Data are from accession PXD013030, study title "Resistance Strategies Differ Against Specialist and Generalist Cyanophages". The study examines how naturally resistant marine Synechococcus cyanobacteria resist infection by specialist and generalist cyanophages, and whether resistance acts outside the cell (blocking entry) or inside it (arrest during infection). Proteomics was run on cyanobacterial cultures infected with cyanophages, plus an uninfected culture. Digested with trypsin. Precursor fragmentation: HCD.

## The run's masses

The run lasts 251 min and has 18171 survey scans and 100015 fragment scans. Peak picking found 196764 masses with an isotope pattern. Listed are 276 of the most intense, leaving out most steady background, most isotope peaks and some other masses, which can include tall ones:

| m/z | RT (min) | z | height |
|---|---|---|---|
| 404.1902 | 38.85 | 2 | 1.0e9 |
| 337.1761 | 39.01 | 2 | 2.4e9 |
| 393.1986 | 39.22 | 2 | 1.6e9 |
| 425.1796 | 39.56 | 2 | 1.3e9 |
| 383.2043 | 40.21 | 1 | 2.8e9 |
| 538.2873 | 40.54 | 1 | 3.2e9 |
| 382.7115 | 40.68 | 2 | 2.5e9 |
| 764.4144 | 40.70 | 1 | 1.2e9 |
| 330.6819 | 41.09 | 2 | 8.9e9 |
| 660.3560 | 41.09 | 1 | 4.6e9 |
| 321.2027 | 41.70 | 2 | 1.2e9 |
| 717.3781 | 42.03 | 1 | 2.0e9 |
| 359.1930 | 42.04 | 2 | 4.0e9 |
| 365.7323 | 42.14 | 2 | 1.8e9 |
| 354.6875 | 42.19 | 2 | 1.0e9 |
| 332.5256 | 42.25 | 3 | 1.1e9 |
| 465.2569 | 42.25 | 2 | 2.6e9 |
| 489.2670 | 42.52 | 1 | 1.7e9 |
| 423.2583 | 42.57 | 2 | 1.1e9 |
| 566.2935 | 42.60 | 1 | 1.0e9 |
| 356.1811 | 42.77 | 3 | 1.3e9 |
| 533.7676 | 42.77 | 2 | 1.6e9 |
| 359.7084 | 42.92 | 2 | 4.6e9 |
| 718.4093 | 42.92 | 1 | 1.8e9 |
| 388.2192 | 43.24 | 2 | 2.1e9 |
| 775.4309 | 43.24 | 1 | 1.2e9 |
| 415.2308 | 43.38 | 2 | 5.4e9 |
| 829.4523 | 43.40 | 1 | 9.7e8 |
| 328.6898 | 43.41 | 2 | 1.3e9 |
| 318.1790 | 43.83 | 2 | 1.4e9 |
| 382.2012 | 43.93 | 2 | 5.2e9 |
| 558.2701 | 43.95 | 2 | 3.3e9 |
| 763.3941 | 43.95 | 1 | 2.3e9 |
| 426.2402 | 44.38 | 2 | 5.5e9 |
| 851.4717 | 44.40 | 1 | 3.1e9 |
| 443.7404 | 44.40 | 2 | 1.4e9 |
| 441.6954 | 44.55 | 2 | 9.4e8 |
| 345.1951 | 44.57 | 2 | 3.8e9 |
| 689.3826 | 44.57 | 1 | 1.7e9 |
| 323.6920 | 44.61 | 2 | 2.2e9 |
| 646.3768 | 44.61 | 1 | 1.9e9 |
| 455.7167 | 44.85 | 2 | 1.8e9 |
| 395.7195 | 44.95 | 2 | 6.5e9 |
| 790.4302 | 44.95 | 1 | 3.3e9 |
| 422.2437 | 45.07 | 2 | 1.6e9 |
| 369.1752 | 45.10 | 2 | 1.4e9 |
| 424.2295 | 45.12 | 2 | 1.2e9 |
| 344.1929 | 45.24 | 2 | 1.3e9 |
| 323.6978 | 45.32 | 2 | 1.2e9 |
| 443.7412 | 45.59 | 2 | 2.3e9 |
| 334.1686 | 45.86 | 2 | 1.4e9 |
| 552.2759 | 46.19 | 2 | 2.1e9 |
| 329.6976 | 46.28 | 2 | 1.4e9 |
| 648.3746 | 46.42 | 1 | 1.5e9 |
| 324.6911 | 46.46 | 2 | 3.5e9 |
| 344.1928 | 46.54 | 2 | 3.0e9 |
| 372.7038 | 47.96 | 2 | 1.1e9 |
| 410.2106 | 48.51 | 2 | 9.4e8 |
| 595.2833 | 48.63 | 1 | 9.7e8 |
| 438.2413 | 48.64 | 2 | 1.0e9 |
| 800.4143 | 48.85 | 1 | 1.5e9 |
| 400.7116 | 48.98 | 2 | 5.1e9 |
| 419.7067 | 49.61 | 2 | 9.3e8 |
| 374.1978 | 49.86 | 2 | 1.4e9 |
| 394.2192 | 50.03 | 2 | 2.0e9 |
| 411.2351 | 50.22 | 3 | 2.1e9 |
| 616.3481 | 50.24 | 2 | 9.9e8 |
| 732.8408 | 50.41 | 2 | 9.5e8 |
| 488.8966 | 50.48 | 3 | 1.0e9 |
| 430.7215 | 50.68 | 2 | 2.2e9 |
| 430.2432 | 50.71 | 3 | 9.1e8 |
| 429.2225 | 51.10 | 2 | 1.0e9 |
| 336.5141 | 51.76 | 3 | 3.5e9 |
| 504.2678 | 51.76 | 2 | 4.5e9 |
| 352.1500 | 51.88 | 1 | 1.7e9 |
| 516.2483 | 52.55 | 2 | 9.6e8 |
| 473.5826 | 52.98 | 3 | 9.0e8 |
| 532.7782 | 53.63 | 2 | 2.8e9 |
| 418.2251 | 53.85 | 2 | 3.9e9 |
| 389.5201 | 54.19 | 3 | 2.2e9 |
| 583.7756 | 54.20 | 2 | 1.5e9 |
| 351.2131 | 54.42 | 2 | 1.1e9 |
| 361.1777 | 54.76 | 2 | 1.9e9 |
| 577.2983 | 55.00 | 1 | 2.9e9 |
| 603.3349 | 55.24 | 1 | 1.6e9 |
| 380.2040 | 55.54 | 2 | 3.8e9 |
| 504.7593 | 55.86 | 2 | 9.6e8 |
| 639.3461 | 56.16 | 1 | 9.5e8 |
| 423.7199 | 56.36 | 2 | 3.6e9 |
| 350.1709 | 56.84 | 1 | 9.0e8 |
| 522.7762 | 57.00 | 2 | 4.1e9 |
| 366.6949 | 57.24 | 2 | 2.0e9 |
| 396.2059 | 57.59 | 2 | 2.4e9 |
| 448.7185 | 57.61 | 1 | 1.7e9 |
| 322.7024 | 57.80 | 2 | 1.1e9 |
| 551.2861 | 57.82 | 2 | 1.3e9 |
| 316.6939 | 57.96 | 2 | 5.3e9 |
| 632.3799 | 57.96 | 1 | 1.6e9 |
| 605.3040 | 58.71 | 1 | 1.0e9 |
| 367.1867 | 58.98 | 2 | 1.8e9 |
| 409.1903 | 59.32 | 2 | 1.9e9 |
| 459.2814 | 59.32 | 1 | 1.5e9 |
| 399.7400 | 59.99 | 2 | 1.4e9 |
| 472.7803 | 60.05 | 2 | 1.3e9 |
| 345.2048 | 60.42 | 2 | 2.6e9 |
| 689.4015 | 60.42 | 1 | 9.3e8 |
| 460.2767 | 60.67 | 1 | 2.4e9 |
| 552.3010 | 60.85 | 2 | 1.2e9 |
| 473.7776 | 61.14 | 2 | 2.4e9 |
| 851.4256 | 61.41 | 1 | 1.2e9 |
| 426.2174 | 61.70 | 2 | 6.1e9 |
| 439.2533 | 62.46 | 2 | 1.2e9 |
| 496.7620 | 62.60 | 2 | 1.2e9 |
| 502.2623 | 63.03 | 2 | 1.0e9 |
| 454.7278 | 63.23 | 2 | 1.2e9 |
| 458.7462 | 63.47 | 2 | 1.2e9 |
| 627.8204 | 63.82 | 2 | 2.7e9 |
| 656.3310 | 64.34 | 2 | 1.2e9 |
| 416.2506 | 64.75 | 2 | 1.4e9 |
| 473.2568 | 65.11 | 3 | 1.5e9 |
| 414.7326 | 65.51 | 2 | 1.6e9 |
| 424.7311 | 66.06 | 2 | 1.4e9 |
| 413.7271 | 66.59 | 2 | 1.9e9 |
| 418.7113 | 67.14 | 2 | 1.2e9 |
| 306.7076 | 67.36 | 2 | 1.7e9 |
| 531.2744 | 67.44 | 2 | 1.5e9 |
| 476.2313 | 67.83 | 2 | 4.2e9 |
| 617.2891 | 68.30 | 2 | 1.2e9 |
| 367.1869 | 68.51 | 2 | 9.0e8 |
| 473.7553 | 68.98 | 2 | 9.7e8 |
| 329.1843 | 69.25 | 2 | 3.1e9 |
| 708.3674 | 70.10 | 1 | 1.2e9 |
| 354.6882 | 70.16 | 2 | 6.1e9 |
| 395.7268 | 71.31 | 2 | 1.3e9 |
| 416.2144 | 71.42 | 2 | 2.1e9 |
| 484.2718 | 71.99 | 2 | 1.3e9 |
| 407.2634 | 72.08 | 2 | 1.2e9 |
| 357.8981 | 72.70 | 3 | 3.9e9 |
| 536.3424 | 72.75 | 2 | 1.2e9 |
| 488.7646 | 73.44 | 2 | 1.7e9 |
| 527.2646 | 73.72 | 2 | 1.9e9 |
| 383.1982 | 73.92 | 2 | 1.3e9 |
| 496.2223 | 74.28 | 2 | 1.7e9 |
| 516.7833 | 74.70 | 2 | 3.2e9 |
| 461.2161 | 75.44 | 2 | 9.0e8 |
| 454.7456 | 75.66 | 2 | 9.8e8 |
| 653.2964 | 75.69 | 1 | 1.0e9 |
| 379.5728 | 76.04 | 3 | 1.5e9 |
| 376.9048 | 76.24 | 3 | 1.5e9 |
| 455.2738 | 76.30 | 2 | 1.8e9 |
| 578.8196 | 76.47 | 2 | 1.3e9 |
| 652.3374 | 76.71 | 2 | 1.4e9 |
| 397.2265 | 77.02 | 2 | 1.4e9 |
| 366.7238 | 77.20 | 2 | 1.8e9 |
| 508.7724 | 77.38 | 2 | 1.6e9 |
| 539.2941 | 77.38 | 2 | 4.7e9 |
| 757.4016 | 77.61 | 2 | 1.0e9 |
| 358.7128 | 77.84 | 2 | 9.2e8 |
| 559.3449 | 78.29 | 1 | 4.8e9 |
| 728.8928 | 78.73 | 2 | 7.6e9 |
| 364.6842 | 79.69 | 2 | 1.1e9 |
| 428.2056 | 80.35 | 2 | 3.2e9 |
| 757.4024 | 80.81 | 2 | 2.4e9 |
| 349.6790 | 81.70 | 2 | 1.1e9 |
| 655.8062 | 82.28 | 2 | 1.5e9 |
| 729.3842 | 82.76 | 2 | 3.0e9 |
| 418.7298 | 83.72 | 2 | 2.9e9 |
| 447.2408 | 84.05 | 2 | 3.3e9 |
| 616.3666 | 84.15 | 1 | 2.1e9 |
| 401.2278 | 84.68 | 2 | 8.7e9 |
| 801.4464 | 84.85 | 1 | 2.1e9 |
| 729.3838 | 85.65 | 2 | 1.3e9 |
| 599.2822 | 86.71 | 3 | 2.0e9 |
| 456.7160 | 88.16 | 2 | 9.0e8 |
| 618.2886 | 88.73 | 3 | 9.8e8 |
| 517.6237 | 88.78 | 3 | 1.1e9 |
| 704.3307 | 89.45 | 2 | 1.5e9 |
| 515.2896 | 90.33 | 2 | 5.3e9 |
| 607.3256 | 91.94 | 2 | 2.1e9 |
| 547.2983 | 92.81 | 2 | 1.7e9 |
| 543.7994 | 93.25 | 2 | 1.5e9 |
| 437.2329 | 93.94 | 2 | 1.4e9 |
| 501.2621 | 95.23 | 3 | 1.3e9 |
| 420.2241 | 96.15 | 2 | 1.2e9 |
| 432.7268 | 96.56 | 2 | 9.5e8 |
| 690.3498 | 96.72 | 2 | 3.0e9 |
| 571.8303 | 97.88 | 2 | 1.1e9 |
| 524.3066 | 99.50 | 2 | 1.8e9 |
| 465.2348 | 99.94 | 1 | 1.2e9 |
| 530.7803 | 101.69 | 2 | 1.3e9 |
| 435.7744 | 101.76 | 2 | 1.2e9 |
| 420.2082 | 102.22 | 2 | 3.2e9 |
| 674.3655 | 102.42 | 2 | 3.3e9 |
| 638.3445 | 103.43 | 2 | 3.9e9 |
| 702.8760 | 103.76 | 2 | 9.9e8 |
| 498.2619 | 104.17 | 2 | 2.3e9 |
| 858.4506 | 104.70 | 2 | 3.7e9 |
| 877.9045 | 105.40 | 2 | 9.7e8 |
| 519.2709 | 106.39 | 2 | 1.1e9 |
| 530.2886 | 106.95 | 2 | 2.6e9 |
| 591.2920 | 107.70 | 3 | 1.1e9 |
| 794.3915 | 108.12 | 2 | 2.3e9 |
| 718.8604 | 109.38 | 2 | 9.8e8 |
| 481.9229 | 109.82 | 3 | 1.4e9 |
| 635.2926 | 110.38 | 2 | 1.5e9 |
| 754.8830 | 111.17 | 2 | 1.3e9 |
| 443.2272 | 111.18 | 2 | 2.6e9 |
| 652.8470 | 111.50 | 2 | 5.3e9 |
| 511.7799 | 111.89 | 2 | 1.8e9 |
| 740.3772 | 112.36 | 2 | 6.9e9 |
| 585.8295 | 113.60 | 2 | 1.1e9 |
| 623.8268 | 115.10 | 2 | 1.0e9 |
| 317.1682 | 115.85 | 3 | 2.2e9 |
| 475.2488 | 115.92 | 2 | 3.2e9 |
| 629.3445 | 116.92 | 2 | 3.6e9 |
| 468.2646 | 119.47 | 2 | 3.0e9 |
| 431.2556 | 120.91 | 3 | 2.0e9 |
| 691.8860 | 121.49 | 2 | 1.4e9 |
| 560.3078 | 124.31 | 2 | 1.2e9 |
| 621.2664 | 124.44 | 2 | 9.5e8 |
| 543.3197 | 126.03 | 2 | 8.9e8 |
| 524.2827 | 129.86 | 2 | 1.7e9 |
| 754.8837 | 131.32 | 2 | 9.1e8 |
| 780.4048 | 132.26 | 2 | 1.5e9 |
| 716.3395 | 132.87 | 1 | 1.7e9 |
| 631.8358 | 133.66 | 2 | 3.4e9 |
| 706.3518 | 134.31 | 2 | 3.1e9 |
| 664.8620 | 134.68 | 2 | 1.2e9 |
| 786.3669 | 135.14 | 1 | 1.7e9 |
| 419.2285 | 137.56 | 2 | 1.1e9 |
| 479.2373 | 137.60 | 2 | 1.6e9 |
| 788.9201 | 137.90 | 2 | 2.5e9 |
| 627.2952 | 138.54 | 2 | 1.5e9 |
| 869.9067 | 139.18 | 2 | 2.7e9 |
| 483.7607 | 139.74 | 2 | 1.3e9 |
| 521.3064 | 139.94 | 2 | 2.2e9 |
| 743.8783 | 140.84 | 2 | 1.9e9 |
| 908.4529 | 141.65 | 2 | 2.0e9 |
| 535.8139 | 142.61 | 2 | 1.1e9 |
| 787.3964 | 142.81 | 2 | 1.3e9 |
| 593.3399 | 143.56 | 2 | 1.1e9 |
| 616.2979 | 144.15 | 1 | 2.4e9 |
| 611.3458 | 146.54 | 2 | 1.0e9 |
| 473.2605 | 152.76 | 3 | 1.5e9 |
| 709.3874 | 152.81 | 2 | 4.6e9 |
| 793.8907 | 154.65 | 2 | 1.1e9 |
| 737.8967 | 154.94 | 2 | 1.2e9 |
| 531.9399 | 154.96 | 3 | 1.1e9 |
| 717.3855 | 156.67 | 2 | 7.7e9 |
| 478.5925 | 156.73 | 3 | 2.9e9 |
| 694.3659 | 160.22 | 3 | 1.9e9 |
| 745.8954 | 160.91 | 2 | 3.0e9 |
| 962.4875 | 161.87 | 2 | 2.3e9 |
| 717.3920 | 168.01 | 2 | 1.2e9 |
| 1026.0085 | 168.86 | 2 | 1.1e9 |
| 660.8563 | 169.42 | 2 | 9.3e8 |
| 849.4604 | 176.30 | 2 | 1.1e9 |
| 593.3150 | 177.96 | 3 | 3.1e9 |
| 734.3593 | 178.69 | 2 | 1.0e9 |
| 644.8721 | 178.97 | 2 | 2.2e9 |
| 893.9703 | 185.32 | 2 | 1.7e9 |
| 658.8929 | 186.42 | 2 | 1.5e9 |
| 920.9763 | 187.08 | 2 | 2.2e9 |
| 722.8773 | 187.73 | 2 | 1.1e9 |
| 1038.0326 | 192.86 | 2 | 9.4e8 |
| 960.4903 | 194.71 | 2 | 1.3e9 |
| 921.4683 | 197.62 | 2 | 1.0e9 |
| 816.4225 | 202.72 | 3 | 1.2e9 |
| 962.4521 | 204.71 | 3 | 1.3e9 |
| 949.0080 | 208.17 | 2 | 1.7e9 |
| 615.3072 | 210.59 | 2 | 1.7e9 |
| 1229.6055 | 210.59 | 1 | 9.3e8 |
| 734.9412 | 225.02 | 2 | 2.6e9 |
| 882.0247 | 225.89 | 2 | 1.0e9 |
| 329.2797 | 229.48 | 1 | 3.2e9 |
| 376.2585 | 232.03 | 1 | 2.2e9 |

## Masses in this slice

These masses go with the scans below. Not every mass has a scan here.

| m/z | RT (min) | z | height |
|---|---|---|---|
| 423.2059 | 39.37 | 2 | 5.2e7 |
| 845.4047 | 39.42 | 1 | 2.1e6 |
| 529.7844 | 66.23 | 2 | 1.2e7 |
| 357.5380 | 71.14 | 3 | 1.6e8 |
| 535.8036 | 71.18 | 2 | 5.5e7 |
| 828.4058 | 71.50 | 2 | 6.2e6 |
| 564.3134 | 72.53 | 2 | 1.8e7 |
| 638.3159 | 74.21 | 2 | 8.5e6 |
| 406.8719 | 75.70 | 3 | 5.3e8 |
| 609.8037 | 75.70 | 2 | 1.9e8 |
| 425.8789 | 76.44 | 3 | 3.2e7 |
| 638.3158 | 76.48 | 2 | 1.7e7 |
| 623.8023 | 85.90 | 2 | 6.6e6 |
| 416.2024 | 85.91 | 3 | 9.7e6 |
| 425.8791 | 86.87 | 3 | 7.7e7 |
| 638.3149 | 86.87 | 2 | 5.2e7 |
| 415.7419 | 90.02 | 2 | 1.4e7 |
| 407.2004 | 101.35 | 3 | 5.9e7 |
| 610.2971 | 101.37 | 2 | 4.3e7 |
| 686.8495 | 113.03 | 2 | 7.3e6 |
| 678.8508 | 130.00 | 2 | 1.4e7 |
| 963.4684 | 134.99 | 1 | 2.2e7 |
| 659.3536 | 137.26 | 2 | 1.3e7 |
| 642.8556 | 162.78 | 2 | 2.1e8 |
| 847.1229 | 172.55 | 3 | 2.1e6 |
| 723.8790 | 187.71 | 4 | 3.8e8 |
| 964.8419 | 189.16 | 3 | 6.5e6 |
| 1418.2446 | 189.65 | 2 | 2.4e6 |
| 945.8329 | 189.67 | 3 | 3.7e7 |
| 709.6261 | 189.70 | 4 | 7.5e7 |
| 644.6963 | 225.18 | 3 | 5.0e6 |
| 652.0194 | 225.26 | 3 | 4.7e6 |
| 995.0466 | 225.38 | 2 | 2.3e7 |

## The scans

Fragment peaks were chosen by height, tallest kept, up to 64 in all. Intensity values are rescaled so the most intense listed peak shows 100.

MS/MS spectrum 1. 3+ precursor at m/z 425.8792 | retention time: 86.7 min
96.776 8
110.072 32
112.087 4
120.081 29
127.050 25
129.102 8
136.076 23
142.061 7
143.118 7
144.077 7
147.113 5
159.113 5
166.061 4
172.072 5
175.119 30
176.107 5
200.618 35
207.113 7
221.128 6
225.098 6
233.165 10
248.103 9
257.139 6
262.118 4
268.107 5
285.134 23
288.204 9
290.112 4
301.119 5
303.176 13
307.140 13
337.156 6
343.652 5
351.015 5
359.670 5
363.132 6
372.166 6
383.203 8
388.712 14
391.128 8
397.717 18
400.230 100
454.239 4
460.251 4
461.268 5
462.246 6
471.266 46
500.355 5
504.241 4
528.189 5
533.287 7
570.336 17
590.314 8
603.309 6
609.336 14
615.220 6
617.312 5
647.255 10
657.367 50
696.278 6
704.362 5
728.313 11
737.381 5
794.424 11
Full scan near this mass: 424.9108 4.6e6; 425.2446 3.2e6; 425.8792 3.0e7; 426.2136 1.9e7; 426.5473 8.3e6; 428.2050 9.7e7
Peak annotations: immonium H 110.07 | immonium R-17 112.09 | immonium F 120.08 | immonium Y 136.08 | a1 144.08 | b1 172.07 | y1 175.12 | y3(2+) 200.62 | int(HS) 225.10 | int(FH-28) 257.14 | int(FH) 285.13 | y2 303.18 | a2 307.14 | int(FHS) 372.17 | y3-17 383.20 | y7-18(2+) 388.71 | y7(2+) 397.72 | y3 400.23 | y4-17 454.24 | y8-18(2+) 462.25 | y4 471.27 | y5 570.34 | y6 657.37 | y7 794.42
Suggested sequence: (+57.02)-NYFHSVAPQR (very likely, 85%)

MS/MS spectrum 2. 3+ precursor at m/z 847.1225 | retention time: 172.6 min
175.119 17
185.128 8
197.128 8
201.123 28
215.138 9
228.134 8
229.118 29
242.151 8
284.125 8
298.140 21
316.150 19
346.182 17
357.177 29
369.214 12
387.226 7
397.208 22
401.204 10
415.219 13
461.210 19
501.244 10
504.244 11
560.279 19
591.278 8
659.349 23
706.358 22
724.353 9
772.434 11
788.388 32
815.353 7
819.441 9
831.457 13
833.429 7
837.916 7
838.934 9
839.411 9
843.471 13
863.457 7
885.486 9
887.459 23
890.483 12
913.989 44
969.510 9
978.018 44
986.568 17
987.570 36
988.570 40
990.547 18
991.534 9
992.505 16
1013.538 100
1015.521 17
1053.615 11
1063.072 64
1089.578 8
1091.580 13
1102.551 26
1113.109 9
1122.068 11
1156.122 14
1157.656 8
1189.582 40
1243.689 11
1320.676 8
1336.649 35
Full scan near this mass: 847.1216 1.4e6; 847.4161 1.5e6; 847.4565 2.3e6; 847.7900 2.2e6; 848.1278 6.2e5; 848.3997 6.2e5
Peak annotations: y1 175.12 | int(AI) 185.13 | int(PV) 197.13 | a2 201.12 | int(QV) 228.13 | b2 229.12 | b3-18 298.14 | b3 316.15 | int(EQV) 357.18 | a4 387.23 | b4-18 397.21 | int(DSVV) 401.20 | b4 415.22 | y5 659.35 | y6 772.43 | y7 843.47 | y15(2+) 885.49 | y16(2+) 913.99 | y17-17(2+) 969.51 | y17(2+) 978.02 | y8 990.55 | y18(2+) 1013.54 | y19(2+) 1063.07 | y21(2+) 1156.12 | y11 1243.69
Suggested sequence: LDSVVAQGC(+57.02)RPIGPVFAIEQVQR (near certain, 99%)

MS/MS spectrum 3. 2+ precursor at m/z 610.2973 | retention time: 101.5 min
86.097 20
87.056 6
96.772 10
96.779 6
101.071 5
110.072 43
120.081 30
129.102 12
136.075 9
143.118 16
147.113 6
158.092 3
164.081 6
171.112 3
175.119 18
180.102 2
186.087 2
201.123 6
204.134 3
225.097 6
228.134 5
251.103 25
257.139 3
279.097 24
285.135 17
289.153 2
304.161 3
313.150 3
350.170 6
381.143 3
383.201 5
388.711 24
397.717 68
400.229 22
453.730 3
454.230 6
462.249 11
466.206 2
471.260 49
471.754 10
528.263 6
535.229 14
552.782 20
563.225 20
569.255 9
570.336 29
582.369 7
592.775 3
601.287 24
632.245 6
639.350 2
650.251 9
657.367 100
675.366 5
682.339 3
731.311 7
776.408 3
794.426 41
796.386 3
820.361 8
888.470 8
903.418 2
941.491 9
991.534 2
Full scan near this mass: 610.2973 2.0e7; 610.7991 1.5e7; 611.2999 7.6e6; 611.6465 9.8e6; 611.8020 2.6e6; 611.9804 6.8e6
Relative to scan 1, the neutral mass is about 56.04 Da lighter. Shared peaks include scan 1's y1, y3, y5, y6, y7 and y7(2+).
Peak annotations: immonium Q 101.07 | immonium H 110.07 | immonium F 120.08 | immonium Y 136.08 | int(VA-28) 143.12 | y1-17 158.09 | int(VA) 171.11 | y1 175.12 | int(HS) 225.10 | a2 251.10 | int(FH-28) 257.14 | b2 279.10 | int(FH) 285.14 | y3-17 383.20 | y7-18(2+) 388.71 | y7(2+) 397.72 | y3 400.23 | y8-18(2+) 462.25 | a4 535.23 | y9(2+) 552.78 | b4 563.23 | y5 570.34 | p-18(2+) 601.29 | b5-18 632.25 | y6-18 639.35 | b5 650.25 | y6 657.37 | b6-18 731.31 | y7-18 776.41 | y7 794.43 | b7 820.36 | y8 941.49
Suggested sequence: N(+0.98)YFHSVAPQR (near certain, 99%)

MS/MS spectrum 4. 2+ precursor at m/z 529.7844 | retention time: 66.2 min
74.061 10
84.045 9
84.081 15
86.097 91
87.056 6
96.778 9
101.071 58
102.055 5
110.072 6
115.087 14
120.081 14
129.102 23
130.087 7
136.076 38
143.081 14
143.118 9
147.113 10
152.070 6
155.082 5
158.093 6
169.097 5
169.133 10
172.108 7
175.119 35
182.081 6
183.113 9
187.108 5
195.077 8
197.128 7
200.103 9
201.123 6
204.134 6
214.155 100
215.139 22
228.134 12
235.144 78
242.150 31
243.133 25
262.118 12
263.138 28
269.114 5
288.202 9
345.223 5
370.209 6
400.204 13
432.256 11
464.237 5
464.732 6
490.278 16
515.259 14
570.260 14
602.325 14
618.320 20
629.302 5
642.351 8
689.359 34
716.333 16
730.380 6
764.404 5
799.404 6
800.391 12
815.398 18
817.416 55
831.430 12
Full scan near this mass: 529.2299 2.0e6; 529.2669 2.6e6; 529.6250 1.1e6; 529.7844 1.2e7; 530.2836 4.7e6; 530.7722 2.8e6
Peak annotations: immonium E-18 84.05 | immonium L/I 86.10 | a1 101.07 | immonium E 102.06 | y1-17 158.09 | int(QA-28) 172.11 | y1 175.12 | int(QA) 200.10 | a2 214.16 | b2 242.15 | y2 288.20 | y3 345.22 | b3 370.21 | y8-18(2+) 400.20 | y4 432.26 | y6 618.32 | y7 689.36 | y8-18 799.40 | y8-17 800.39 | y8 817.42
Suggested sequence: (+57.02)-ALQAGESGLR (likely, 65%)

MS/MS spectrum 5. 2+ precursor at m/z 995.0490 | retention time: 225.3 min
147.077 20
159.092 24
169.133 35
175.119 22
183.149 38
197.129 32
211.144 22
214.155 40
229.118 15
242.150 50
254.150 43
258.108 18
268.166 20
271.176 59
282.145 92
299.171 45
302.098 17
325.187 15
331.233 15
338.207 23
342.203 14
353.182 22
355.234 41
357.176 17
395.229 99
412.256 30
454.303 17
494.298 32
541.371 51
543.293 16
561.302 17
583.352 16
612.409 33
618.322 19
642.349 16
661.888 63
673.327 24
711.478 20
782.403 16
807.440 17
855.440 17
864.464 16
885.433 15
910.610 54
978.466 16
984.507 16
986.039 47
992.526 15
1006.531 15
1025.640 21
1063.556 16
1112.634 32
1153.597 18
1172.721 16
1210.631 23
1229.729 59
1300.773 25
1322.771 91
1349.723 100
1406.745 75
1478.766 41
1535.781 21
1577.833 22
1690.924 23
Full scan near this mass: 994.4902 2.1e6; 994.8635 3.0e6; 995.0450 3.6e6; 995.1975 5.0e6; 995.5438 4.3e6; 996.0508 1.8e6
Peak annotations: no assignments
Suggested sequence: unassigned

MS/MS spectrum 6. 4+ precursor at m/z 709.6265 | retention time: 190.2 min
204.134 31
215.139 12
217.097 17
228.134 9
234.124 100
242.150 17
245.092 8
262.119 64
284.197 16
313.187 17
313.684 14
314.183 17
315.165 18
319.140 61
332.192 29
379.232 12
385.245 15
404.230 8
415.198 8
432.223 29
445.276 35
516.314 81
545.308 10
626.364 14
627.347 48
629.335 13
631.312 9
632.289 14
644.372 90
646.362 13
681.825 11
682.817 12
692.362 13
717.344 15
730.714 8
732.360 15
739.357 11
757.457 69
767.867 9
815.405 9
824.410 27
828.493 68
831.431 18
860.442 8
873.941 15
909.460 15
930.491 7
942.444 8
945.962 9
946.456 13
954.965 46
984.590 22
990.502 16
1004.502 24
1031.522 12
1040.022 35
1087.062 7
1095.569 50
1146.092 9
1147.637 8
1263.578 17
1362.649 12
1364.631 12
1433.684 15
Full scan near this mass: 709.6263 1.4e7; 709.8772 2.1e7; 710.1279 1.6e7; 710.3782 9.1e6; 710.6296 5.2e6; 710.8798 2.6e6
Peak annotations: y2 204.13 | int(LT) 215.14 | int(GVA) 228.13 | a2 234.12 | int(LQ) 242.15 | b2-17 245.09 | b2 262.12 | int(GLL) 284.20 | int(ALQ) 313.19 | y3-18 314.18 | y3-17 315.17 | b3 319.14 | y3 332.19 | y7(2+) 379.23 | int(GLLT) 385.25 | a4 404.23 | b4-17 415.20 | b4 432.22 | y4 445.28 | y5 516.31 | b5 545.31 | y6-17 627.35 | b6-17 629.34 | y6 644.37 | y20(3+) 730.71 | y7 757.46 | y8 828.49 | b17-18(2+) 945.96 | b17-17(2+) 946.46 | b17(2+) 954.97 | y10 984.59 | y18(2+) 990.50 | b18(2+) 1004.50 | b19(2+) 1040.02 | y20-17(2+) 1087.06 | y20(2+) 1095.57 | y21(2+) 1146.09 | y11 1147.64
Suggested sequence: NFGLLTPIEQHHAETYGVALQALQGK (near certain, 99%)

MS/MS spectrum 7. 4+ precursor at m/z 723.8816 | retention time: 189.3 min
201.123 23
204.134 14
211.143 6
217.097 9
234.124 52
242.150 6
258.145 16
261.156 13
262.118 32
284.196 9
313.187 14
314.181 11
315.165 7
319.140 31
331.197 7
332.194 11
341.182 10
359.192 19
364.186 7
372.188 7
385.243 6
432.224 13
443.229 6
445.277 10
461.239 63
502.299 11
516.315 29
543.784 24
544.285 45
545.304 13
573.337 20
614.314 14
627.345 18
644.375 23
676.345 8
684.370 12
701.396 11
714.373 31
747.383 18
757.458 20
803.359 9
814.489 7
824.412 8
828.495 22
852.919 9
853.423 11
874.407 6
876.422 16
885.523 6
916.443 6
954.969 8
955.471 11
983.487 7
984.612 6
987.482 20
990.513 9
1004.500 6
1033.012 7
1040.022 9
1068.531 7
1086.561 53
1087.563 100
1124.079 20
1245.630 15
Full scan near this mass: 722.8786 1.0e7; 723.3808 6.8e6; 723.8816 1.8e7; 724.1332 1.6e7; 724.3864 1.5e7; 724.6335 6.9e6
Peak annotations: y2 204.13 | a2 234.12 | b2 262.12 | int(GLL) 284.20 | int(ALQ) 313.19 | y6-17(2+) 314.18 | y3-17 315.17 | b3 319.14 | y3 332.19 | int(GLLT) 385.24 | b4 432.22 | y4 445.28 | y5 516.32 | b5 545.30 | y6-17 627.35 | y6 644.38 | y7 757.46 | y8 828.50 | b16(2+) 954.97 | b16(2+) isotope 955.47 | b17(2+) 983.49 | b18(2+) 1033.01 | b19(2+) 1068.53 | y20(2+) 1124.08
Suggested sequence: NFGLLTPIEQH(+57.02)HAETYGVALQALQGK (long shot, 30%) / NFGLLTPIEQHH(+57.02)AETYGVALQALQGK (long shot, 30%) / NFGLLTPIE(+57.02)QHHAETYGVALQALQGK (long shot, 10%) / NFGLLTPIEQHHAE(+57.02)TYGVALQALQGK (long shot, 10%)
The site of the modification is ambiguous.

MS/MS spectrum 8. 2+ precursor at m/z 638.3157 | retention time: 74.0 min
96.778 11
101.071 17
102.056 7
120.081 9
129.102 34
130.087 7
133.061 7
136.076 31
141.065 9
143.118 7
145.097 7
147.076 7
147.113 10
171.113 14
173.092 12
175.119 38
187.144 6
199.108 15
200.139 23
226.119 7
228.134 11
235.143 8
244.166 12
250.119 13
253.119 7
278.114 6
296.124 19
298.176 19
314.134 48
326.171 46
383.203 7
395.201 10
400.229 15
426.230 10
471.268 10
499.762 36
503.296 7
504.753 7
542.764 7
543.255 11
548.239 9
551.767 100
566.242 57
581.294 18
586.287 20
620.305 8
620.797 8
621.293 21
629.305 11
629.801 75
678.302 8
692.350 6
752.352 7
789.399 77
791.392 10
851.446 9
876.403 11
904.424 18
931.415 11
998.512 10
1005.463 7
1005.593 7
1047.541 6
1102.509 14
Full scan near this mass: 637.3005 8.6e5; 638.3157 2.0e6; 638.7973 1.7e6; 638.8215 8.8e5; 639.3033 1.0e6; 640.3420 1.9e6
Same neutral mass as scan 1, at another charge, but 13 min earlier. A modification may sit on another residue here, which would move the fragments between the two sites. Recurring here: that scan's y1, y3 and y4.
Peak annotations: immonium Q 101.07 | immonium F 120.08 | immonium Y 136.08 | y1 175.12 | a2 250.12 | b2 278.11 | y3-17 383.20 | y3 400.23 | y7(2+) 426.23 | y4 471.27 | y8(2+) 499.76 | y9(2+) 581.29 | p-18(2+) 629.31 | p-17(2+) 629.80 | y7 851.45 | b7 876.40 | y8 998.51
Suggested sequence: NYFH(+57.02)SVAPQR (likely, 70%)

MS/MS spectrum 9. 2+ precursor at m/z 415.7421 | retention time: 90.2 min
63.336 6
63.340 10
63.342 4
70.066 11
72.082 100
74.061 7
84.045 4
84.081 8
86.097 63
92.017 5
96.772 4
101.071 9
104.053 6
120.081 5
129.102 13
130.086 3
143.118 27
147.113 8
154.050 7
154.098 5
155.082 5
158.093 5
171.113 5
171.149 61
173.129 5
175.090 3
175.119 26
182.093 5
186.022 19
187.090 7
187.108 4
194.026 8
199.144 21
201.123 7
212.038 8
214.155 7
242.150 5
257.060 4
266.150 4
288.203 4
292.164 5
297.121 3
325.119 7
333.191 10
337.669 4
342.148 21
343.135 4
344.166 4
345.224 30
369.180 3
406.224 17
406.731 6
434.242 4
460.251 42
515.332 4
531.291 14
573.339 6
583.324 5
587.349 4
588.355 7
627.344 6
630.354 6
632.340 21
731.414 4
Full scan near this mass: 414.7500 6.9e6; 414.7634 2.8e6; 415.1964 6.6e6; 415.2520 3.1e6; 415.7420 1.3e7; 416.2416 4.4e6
Peak annotations: immonium P 70.07 | immonium V 72.08 | immonium T 74.06 | immonium K-17 84.08 | y1-18 129.10 | y1-17 130.09 | y1 147.11 | a2 171.15 | b2 199.14 | y4(2+) 266.15 | y2 333.19 | p-18(2+) 406.73 | y3 434.24 | y4 531.29 | y5 632.34 | y6 731.41
Suggested sequence: VVTPTWK (very likely, 90%)

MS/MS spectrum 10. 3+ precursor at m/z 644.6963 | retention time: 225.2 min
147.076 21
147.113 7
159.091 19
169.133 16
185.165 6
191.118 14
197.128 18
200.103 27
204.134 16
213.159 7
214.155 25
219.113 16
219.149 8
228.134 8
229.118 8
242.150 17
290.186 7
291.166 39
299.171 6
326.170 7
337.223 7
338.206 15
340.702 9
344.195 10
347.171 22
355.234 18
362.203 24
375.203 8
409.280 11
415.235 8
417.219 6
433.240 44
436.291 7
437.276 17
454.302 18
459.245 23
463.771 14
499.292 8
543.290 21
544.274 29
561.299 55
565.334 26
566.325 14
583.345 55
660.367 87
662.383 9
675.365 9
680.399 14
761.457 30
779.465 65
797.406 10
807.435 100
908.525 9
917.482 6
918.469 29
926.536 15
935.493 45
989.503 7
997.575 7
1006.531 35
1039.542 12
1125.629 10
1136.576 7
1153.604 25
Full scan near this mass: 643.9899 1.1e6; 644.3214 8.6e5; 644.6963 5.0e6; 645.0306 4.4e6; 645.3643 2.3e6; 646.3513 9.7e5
Peak annotations: y1 147.11 | int(PV-28) 169.13 | int(LV-28) 185.17 | int(FA-28) 191.12 | int(PV) 197.13 | int(AQ) 200.10 | y2 204.13 | int(LV) 213.16 | a2 214.16 | int(FA) 219.11 | int(VQ) 228.13 | int(VE) 229.12 | b2 242.15 | y3 291.17 | int(VQA) 299.17 | int(VEP) 326.17 | b3-18 337.22 | b3-17 338.21 | y4-18 344.20 | int(FAQ) 347.17 | b3 355.23 | y4 362.20 | int(QFV) 375.20 | int(PVFA) 415.24 | y5 433.24 | b4-18 436.29 | b4-17 437.28 | b4 454.30 | y9-18(2+) 459.25 | y6-18 543.29 | y6-17 544.27 | y6 561.30 | b5-18 565.33 | b5 583.35 | y7 660.37 | b6-18 662.38 | y13(2+) 675.37 | b6 680.40 | b7-18 761.46 | b7 779.47 | y8 807.44 | b8-18 908.53 | y9-18 917.48 | y9-17 918.47 | b8 926.54 | y9 935.49 | y10-17 989.50 | b9 997.58 | y10 1006.53 | b10 1125.63 | y11-17 1136.58 | y11 1153.60
Suggested sequence: QILVEPVFAQFVQAASGK (very likely, 90%)

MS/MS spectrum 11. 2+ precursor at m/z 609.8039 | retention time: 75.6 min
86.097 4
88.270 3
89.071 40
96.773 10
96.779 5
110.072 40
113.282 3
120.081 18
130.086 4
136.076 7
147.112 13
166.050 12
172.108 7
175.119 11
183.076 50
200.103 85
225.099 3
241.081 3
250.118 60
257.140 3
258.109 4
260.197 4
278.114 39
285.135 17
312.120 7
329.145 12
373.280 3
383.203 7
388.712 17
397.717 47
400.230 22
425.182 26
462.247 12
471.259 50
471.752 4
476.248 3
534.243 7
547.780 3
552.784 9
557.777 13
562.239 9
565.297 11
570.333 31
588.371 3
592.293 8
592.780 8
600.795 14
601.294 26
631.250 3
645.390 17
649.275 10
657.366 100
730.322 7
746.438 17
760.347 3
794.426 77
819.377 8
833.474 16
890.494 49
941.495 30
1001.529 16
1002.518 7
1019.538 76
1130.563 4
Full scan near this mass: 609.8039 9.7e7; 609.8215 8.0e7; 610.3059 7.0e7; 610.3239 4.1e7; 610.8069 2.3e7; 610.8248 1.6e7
Compared with scan 1, this peptide measures about 57.02 Da lighter. Shared peaks include that scan's y1, y3, y5, y6, y7 and y7(2+).
Peak annotations: immonium H 110.07 | immonium F 120.08 | immonium Y 136.08 | y1 175.12 | int(HS) 225.10 | a2 250.12 | int(FH-28) 257.14 | b2 278.11 | int(FH) 285.14 | y3-17 383.20 | y7-18(2+) 388.71 | y7(2+) 397.72 | y3 400.23 | b3 425.18 | y8-18(2+) 462.25 | a4 534.24 | y9(2+) 552.78 | b4 562.24 | y5 570.33 | p-18(2+) 600.80 | p-17(2+) 601.29 | b5 649.28 | y6 657.37 | b6-18 730.32 | y7 794.43 | b7 819.38 | y8 941.50
Suggested sequence: NYFHSVAPQR (near certain, 99%)

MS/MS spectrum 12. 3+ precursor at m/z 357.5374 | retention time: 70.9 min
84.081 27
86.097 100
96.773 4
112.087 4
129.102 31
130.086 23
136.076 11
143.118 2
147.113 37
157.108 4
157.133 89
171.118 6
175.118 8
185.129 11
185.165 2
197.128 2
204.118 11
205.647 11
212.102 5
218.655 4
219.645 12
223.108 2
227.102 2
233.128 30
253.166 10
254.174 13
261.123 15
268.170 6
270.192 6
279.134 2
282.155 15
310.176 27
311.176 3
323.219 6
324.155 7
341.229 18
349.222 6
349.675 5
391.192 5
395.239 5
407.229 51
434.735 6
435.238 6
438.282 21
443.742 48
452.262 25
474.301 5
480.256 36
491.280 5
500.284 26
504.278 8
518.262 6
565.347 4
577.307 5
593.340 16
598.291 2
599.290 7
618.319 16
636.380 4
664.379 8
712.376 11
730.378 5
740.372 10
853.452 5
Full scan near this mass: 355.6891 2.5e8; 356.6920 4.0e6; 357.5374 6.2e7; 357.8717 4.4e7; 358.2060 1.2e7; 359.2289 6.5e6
Peak annotations: immonium K-17 84.08 | immonium L/I 86.10 | immonium R-17 112.09 | y1-18 129.10 | y1-17 130.09 | immonium Y 136.08 | y1 147.11 | a2 157.13 | b3(2+) 171.12 | b2 185.13 | y3(2+) 204.12 | b4(2+) 219.65 | int(PE) 227.10 | int(PY-28) 233.13 | int(PY) 261.12 | b5(2+) 268.17 | int(IR) 270.19 | y2 310.18 | b3-18 323.22 | int(PPE) 324.16 | b3 341.23 | y3 407.23 | y7-18(2+) 434.74 | b4 438.28 | y7(2+) 443.74 | int(RPPE) 480.26 | y8-18(2+) 491.28 | y8(2+) 500.28 | y4-18 518.26 | a6 636.38 | b6 664.38 | y6 730.38
Suggested sequence: AIRPPEPYK (near certain, 99%)

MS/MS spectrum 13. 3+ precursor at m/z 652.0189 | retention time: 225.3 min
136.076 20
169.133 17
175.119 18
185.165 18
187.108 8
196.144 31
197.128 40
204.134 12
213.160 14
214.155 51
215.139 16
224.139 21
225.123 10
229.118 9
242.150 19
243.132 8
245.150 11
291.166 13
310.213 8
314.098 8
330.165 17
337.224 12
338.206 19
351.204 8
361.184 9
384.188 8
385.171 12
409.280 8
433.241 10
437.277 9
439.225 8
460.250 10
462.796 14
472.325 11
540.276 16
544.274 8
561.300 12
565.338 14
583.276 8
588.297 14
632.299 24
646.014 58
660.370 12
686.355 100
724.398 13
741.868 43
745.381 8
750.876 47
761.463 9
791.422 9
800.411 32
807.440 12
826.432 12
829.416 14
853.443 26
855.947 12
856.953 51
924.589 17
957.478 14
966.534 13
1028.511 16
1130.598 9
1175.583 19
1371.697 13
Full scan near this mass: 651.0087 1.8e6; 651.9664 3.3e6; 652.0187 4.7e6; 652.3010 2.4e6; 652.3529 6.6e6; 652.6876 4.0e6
Peak annotations: no assignments
Suggested sequence: no confident match

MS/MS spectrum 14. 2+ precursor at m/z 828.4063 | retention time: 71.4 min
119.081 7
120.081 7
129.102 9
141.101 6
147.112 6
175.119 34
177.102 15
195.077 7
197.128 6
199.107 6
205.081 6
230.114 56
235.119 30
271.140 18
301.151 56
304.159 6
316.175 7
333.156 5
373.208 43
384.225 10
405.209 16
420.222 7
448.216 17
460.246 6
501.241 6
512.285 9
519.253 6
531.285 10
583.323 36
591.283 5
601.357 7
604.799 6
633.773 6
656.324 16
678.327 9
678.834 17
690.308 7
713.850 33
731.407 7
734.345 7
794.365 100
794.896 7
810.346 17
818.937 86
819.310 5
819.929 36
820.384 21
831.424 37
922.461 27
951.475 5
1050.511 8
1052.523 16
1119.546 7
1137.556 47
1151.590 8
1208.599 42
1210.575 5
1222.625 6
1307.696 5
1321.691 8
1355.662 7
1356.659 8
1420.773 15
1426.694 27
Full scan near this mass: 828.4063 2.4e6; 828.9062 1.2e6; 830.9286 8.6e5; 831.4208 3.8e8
Peak annotations: immonium F 120.08 | y1 175.12 | b2 230.11 | b3 301.15 | y2 304.16 | y3 405.21 | a4 420.22 | b4 448.22 | b5-18 501.24 | b5 519.25 | y10(2+) 604.80 | y11(2+) 678.33 | y12(2+) 713.85 | b7 734.35 | y6 794.37 | y7 922.46 | y8 1050.51 | y9-18 1119.55 | y9 1137.56 | y10 1208.60 | y11 1355.66 | y11 isotope 1356.66 | y12 1426.69
Suggested sequence: TQAFASQKPYETER (near certain, 99%)

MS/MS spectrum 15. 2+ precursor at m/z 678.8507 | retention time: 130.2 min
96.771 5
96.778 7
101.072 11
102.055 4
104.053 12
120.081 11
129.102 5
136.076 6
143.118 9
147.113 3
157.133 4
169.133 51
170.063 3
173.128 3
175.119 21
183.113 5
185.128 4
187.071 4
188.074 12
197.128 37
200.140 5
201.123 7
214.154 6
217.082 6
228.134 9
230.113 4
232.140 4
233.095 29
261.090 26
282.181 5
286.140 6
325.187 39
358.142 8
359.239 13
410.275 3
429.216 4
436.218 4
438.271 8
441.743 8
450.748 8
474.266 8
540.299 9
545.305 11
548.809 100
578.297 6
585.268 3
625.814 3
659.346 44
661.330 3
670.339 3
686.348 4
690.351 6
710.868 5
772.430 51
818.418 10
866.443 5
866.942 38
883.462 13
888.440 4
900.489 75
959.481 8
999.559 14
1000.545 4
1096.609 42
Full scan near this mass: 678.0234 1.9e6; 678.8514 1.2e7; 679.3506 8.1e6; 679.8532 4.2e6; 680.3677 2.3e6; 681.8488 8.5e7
Peak annotations: immonium Q 101.07 | immonium E 102.06 | immonium M 104.05 | int(AI-28) 157.13 | int(PV-28) 169.13 | y1 175.12 | int(AI) 185.13 | int(AD) 187.07 | int(PV) 197.13 | int(VQ-28) 200.14 | int(VQ) 228.13 | a2 233.10 | b2 261.09 | int(PVQ) 325.19 | b3 358.14 | y3 359.24 | int(PVQI) 438.27 | y8-18(2+) 441.74 | y8(2+) 450.75 | y4 474.27 | y10-17(2+) 540.30 | y5 545.31 | y10(2+) 548.81 | b5 585.27 | y6 659.35 | p-17(2+) 670.34 | y7 772.43 | y8-17 883.46 | y8 900.49 | y9 999.56 | y10 1096.61
Suggested sequence: MEPVQINADAIR (near certain, 99%)

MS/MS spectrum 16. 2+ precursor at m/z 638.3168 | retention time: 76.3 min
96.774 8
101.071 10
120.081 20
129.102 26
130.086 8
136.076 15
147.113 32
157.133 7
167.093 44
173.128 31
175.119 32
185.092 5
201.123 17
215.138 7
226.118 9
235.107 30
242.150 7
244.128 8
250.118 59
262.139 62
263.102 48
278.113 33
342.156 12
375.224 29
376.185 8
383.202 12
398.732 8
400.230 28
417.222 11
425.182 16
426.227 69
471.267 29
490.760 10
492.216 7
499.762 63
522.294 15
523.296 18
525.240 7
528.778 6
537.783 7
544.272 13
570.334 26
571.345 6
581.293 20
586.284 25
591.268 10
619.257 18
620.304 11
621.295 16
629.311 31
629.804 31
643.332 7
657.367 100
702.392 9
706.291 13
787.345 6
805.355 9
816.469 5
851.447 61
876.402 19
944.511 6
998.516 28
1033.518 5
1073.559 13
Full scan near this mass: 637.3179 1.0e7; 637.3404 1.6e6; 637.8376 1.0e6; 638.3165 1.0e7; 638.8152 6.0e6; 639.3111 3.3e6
Same neutral mass as scan 1, at another charge, but 10 min earlier. A modification may sit on another residue here, which would move the fragments between the two sites. Shared peaks include that scan's y1, y3, y4, y5 and y6.
Peak annotations: immonium Q 101.07 | immonium F 120.08 | immonium Y 136.08 | y1 175.12 | int(PQ) 226.12 | a2 250.12 | b2 278.11 | int(FH(+57.02)) 342.16 | y3-17 383.20 | y3 400.23 | y7-18(2+) 417.22 | b3 425.18 | y7(2+) 426.23 | y4 471.27 | y8-18(2+) 490.76 | y8(2+) 499.76 | y5 570.33 | y9(2+) 581.29 | a4 591.27 | b4 619.26 | p-18(2+) 629.31 | p-17(2+) 629.80 | y6 657.37 | b5 706.29 | b6-18 787.35 | b6 805.36 | y7 851.45 | b7 876.40 | y8 998.52
Suggested sequence: NYFH(+57.02)SVAPQR (very likely, 90%)

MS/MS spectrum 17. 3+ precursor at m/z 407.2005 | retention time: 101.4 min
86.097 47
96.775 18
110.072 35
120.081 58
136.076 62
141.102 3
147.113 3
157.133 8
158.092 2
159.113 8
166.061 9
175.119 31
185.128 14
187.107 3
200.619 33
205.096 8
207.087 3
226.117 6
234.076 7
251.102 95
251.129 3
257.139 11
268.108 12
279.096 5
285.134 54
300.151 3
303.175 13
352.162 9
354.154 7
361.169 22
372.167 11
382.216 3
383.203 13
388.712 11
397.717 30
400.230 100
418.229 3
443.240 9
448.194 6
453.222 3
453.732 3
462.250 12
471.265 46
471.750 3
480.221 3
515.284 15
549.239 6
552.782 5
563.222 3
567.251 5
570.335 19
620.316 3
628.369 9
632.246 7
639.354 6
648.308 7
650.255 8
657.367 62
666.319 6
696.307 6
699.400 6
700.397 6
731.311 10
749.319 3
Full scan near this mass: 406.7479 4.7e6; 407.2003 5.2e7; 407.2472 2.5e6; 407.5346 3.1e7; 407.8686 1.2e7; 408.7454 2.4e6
The same neutral mass as scan 3, at another charge and at about the same time. The peaks in common include scan 3's b4, b5, y1, y3, y5, y6, y7(2+) and y9(2+).
Peak annotations: immonium H 110.07 | immonium F 120.08 | immonium Y 136.08 | y1-17 158.09 | int(SV-28) 159.11 | y1 175.12 | int(SV) 187.11 | y3(2+) 200.62 | int(PQ) 226.12 | a2 251.10 | int(FH-28) 257.14 | b2 279.10 | int(FH) 285.13 | y2 303.18 | int(FHS-18) 354.15 | int(FHS) 372.17 | y3-18 382.22 | y3-17 383.20 | y7-18(2+) 388.71 | y7(2+) 397.72 | y3 400.23 | int(YFH) 448.19 | y8-18(2+) 462.25 | y4 471.27 | y9(2+) 552.78 | b4 563.22 | y5 570.34 | b5-18 632.25 | y6-18 639.35 | b5 650.26 | y6 657.37 | b6-18 731.31 | b6 749.32
Suggested sequence: N(+0.98)YFHSVAPQR (near certain, 99%)

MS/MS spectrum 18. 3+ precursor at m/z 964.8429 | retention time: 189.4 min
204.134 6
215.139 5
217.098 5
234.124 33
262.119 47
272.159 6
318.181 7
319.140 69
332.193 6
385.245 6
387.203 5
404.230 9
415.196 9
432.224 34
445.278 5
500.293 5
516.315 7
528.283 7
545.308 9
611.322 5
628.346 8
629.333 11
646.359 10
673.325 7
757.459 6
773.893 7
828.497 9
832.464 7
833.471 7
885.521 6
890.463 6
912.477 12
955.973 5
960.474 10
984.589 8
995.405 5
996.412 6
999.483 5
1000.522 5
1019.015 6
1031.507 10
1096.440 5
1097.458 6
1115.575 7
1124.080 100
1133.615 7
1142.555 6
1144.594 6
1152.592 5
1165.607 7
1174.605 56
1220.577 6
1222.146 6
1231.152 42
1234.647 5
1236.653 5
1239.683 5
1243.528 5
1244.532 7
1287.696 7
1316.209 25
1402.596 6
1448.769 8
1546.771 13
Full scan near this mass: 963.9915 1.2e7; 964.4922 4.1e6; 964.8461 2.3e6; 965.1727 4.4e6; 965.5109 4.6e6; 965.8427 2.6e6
Peak annotations: y2 204.13 | int(LT) 215.14 | a2 234.12 | b2 262.12 | int(FGL) 318.18 | b3 319.14 | y3 332.19 | int(GLLT) 385.25 | a4 404.23 | b4-17 415.20 | b4 432.22 | y4 445.28 | y5 516.32 | b5-17 528.28 | b5 545.31 | b6-18 628.35 | b6-17 629.33 | b6 646.36 | y7 757.46 | y8 828.50 | y16(2+) 890.46 | y10 984.59 | y18(2+) 1019.02 | y20-17(2+) 1115.58 | y20(2+) 1124.08 | y21-18(2+) 1165.61 | y21(2+) 1174.61 | y22-18(2+) 1222.15 | y22(2+) 1231.15 | y23(2+) 1287.70 | y24(2+) 1316.21 | y14 1448.77
Suggested sequence: NFGLLTPIEQH(+57.02)HAETYGVALQALQGK (long shot, 35%) / NFGLLTPIEQHH(+57.02)AETYGVALQALQGK (long shot, 35%)
The site of the modification is ambiguous.

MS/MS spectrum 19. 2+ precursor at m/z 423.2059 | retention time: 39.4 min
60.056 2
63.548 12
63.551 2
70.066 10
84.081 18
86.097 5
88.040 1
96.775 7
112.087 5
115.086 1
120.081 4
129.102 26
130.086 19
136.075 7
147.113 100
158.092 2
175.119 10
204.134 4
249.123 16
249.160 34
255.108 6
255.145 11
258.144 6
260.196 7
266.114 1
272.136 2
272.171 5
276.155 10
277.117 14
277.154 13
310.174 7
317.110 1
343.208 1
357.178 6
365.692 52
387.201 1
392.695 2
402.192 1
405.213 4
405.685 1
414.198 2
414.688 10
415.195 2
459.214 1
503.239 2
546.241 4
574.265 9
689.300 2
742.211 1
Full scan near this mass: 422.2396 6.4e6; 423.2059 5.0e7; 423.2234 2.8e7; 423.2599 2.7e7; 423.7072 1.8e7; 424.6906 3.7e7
Peak annotations: immonium P 70.07 | a1 88.04 | immonium R-17 112.09 | y1-17 158.09 | y1 175.12 | b2-17 255.11 | y2-17 255.15 | b2 272.14 | y2 272.17 | y3 343.21 | y6-17(2+) 357.18 | y6(2+) 365.69 | p-18(2+) 414.20 | p-17(2+) 414.69 | int(RAC(+57.02)A) 459.21 | y4 503.24
Suggested sequence: DRAC(+57.02)APR (near certain, 99%)

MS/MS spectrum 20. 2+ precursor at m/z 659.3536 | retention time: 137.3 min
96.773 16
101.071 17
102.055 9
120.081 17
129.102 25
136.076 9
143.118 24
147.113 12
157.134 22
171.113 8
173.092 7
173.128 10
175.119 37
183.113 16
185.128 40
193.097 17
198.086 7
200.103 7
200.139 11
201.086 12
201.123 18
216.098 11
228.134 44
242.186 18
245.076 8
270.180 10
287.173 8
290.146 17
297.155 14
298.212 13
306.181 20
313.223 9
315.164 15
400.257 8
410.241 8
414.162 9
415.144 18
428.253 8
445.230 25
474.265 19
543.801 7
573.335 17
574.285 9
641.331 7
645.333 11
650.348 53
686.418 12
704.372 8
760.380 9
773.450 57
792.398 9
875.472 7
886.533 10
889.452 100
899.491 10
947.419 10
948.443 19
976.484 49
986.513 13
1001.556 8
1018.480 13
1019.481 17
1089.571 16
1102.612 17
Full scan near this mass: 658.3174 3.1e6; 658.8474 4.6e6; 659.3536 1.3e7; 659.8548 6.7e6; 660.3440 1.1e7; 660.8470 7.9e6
Peak annotations: a1 101.07 | y1 175.12 | b2-18 198.09 | b2 216.10 | y2 290.15 | b4-18 414.16 | b4-17 415.14 | y4 474.27 | y5 573.34 | p-18(2+) 650.35 | y6 686.42 | y7 773.45 | y8 886.53 | y9 1001.56 | y10 1102.61
Suggested sequence: QSTDISLVAIDR (near certain, 99%)

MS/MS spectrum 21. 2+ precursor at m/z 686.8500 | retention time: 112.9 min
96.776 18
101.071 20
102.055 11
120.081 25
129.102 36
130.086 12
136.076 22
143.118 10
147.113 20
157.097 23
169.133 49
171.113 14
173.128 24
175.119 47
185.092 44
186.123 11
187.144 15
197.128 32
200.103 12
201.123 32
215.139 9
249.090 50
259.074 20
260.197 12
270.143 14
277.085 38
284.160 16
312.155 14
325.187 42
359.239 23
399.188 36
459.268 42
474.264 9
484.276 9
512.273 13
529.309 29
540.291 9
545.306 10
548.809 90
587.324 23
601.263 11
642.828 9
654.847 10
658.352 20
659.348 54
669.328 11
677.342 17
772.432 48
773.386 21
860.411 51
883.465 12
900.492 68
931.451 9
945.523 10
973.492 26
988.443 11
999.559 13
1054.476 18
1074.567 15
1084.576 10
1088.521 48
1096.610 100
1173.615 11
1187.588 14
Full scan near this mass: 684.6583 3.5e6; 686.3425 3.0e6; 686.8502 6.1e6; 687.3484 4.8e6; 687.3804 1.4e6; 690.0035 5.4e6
Compared with scan 15, this peptide measures about 16.00 Da heavier. The peaks in common include that scan's y4, y5, y6, y7, y8, y9, y10 and y10(2+). Shifted by that mass: that scan's b2 to 277.09, b5 to 601.26.
Peak annotations: immonium Q 101.07 | immonium E 102.06 | y1 175.12 | a2 249.09 | b2-18 259.07 | b2 277.09 | int(PVQ) 325.19 | y3 359.24 | y4 474.26 | y10-17(2+) 540.29 | y5 545.31 | y10(2+) 548.81 | b5 601.26 | p-64(2+) 654.85 | y6 659.35 | y7 772.43 | y8-17 883.47 | y8 900.49 | y9 999.56 | y10 1096.61
Suggested sequence: M(+15.99)EPVQINADAIR (near certain, 99%)

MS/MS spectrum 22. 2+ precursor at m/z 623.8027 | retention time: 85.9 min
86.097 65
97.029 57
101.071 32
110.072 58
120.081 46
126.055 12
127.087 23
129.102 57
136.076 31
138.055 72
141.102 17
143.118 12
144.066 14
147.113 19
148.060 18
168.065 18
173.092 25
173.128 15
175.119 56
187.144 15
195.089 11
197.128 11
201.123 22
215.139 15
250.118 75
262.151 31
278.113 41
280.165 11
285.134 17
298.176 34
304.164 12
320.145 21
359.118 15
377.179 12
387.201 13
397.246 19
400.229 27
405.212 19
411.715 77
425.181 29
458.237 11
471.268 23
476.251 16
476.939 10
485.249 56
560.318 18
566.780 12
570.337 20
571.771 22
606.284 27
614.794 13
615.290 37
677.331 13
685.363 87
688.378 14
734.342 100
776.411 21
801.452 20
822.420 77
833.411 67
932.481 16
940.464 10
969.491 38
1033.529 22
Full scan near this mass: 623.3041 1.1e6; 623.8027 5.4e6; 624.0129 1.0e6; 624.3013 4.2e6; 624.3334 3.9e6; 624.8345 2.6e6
Relative to scan 11, the neutral mass is about 28.00 Da heavier. Shared peaks include scan 11's b2, b3, y1, y3 and y5. Shifted by that mass, divided by the ion's charge: that scan's y6 to 685.36, y7 to 822.42, y7(2+) to 411.72, y8 to 969.49, y9(2+) to 566.78.
Peak annotations: immonium Q 101.07 | immonium H 110.07 | immonium F 120.08 | immonium Y 136.08 | y1 175.12 | a2 250.12 | b2 278.11 | int(FH) 285.13 | y3 400.23 | y7(2+) 411.72 | b3 425.18 | y4 471.27 | y8(2+) 485.25 | y9(2+) 566.78 | y5 570.34 | p-18(2+) 614.79 | p-17(2+) 615.29 | y6 685.36 | y7 822.42 | y8 969.49
Suggested sequence: NYFHS(+27.99)VAPQR (very likely, 90%)

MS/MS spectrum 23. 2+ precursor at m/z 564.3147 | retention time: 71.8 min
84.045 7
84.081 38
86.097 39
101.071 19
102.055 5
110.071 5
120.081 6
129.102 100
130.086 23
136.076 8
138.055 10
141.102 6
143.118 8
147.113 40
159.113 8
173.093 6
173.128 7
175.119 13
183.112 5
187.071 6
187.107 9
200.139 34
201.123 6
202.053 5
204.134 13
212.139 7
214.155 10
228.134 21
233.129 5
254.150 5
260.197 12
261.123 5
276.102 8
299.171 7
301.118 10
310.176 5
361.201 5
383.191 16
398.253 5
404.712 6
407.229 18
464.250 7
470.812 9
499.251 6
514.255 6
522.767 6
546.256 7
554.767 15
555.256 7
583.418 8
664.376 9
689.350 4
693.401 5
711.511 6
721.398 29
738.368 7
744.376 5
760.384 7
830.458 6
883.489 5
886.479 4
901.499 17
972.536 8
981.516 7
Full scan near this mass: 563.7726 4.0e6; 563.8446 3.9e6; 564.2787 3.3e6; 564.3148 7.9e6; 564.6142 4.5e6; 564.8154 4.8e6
Compared with scan 12, this peptide measures about 57.02 Da heavier. Recurring here: that scan's y1, y2 and y3. Moved by the same mass: that scan's b3 to 398.25, b6 to 721.40.
Peak annotations: immonium E-18 84.05 | immonium K-17 84.08 | immonium L/I 86.10 | a1 101.07 | immonium E 102.06 | y1-18 129.10 | y1-17 130.09 | immonium Y 136.08 | y1 147.11 | a2 214.16 | y2 310.18 | b6(2+) 361.20 | b3 398.25 | y3 407.23 | a6 693.40 | b6 721.40 | y7 886.48 | b8 981.52
Suggested sequence: (+57.02)-AIRPPEPYK (toss-up, 55%)

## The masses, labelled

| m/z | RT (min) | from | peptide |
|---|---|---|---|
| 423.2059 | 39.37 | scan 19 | DRAC(+57.02)APR |
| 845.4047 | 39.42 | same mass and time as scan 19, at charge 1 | DRAC(+57.02)APR |
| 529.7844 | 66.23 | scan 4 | (+57.02)-ALQAGESGLR (uncertain) |
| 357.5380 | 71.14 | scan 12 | AIRPPEPYK |
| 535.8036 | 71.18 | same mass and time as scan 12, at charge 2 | AIRPPEPYK |
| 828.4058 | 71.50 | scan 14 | TQAFASQKPYETER |
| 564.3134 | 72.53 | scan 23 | (+57.02)-AIRPPEPYK (uncertain) |
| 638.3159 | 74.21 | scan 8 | NYFH(+57.02)SVAPQR (uncertain) |
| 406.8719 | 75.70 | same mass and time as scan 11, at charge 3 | NYFHSVAPQR |
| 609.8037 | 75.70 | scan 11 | NYFHSVAPQR |
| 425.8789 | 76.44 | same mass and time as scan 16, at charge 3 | NYFH(+57.02)SVAPQR |
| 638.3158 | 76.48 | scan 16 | NYFH(+57.02)SVAPQR |
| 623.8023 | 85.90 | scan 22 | NYFHS(+27.99)VAPQR |
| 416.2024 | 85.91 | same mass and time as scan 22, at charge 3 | NYFHS(+27.99)VAPQR |
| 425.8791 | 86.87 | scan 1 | (+57.02)-NYFHSVAPQR |
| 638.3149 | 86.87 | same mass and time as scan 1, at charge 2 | (+57.02)-NYFHSVAPQR |
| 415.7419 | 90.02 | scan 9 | VVTPTWK |
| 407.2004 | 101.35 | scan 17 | N(+0.98)YFHSVAPQR |
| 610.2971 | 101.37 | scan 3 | N(+0.98)YFHSVAPQR |
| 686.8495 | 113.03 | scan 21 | M(+15.99)EPVQINADAIR |
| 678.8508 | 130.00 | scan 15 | MEPVQINADAIR |
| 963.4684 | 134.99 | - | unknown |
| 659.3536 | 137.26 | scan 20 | QSTDISLVAIDR |
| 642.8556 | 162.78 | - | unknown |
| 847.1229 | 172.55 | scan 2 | LDSVVAQGC(+57.02)RPIGPVFAIEQVQR |
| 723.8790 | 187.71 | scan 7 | NFGLLTPIEQH(+57.02)HAETYGVALQALQGK (only a guess) |
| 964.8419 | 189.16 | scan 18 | NFGLLTPIEQH(+57.02)HAETYGVALQALQGK (only a guess) |
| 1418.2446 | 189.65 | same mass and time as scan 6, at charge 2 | NFGLLTPIEQHHAETYGVALQALQGK |
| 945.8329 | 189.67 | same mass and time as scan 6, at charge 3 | NFGLLTPIEQHHAETYGVALQALQGK |
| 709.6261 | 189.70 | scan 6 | NFGLLTPIEQHHAETYGVALQALQGK |
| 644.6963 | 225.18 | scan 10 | QILVEPVFAQFVQAASGK |
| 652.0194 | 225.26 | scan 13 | unknown |
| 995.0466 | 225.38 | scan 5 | unknown |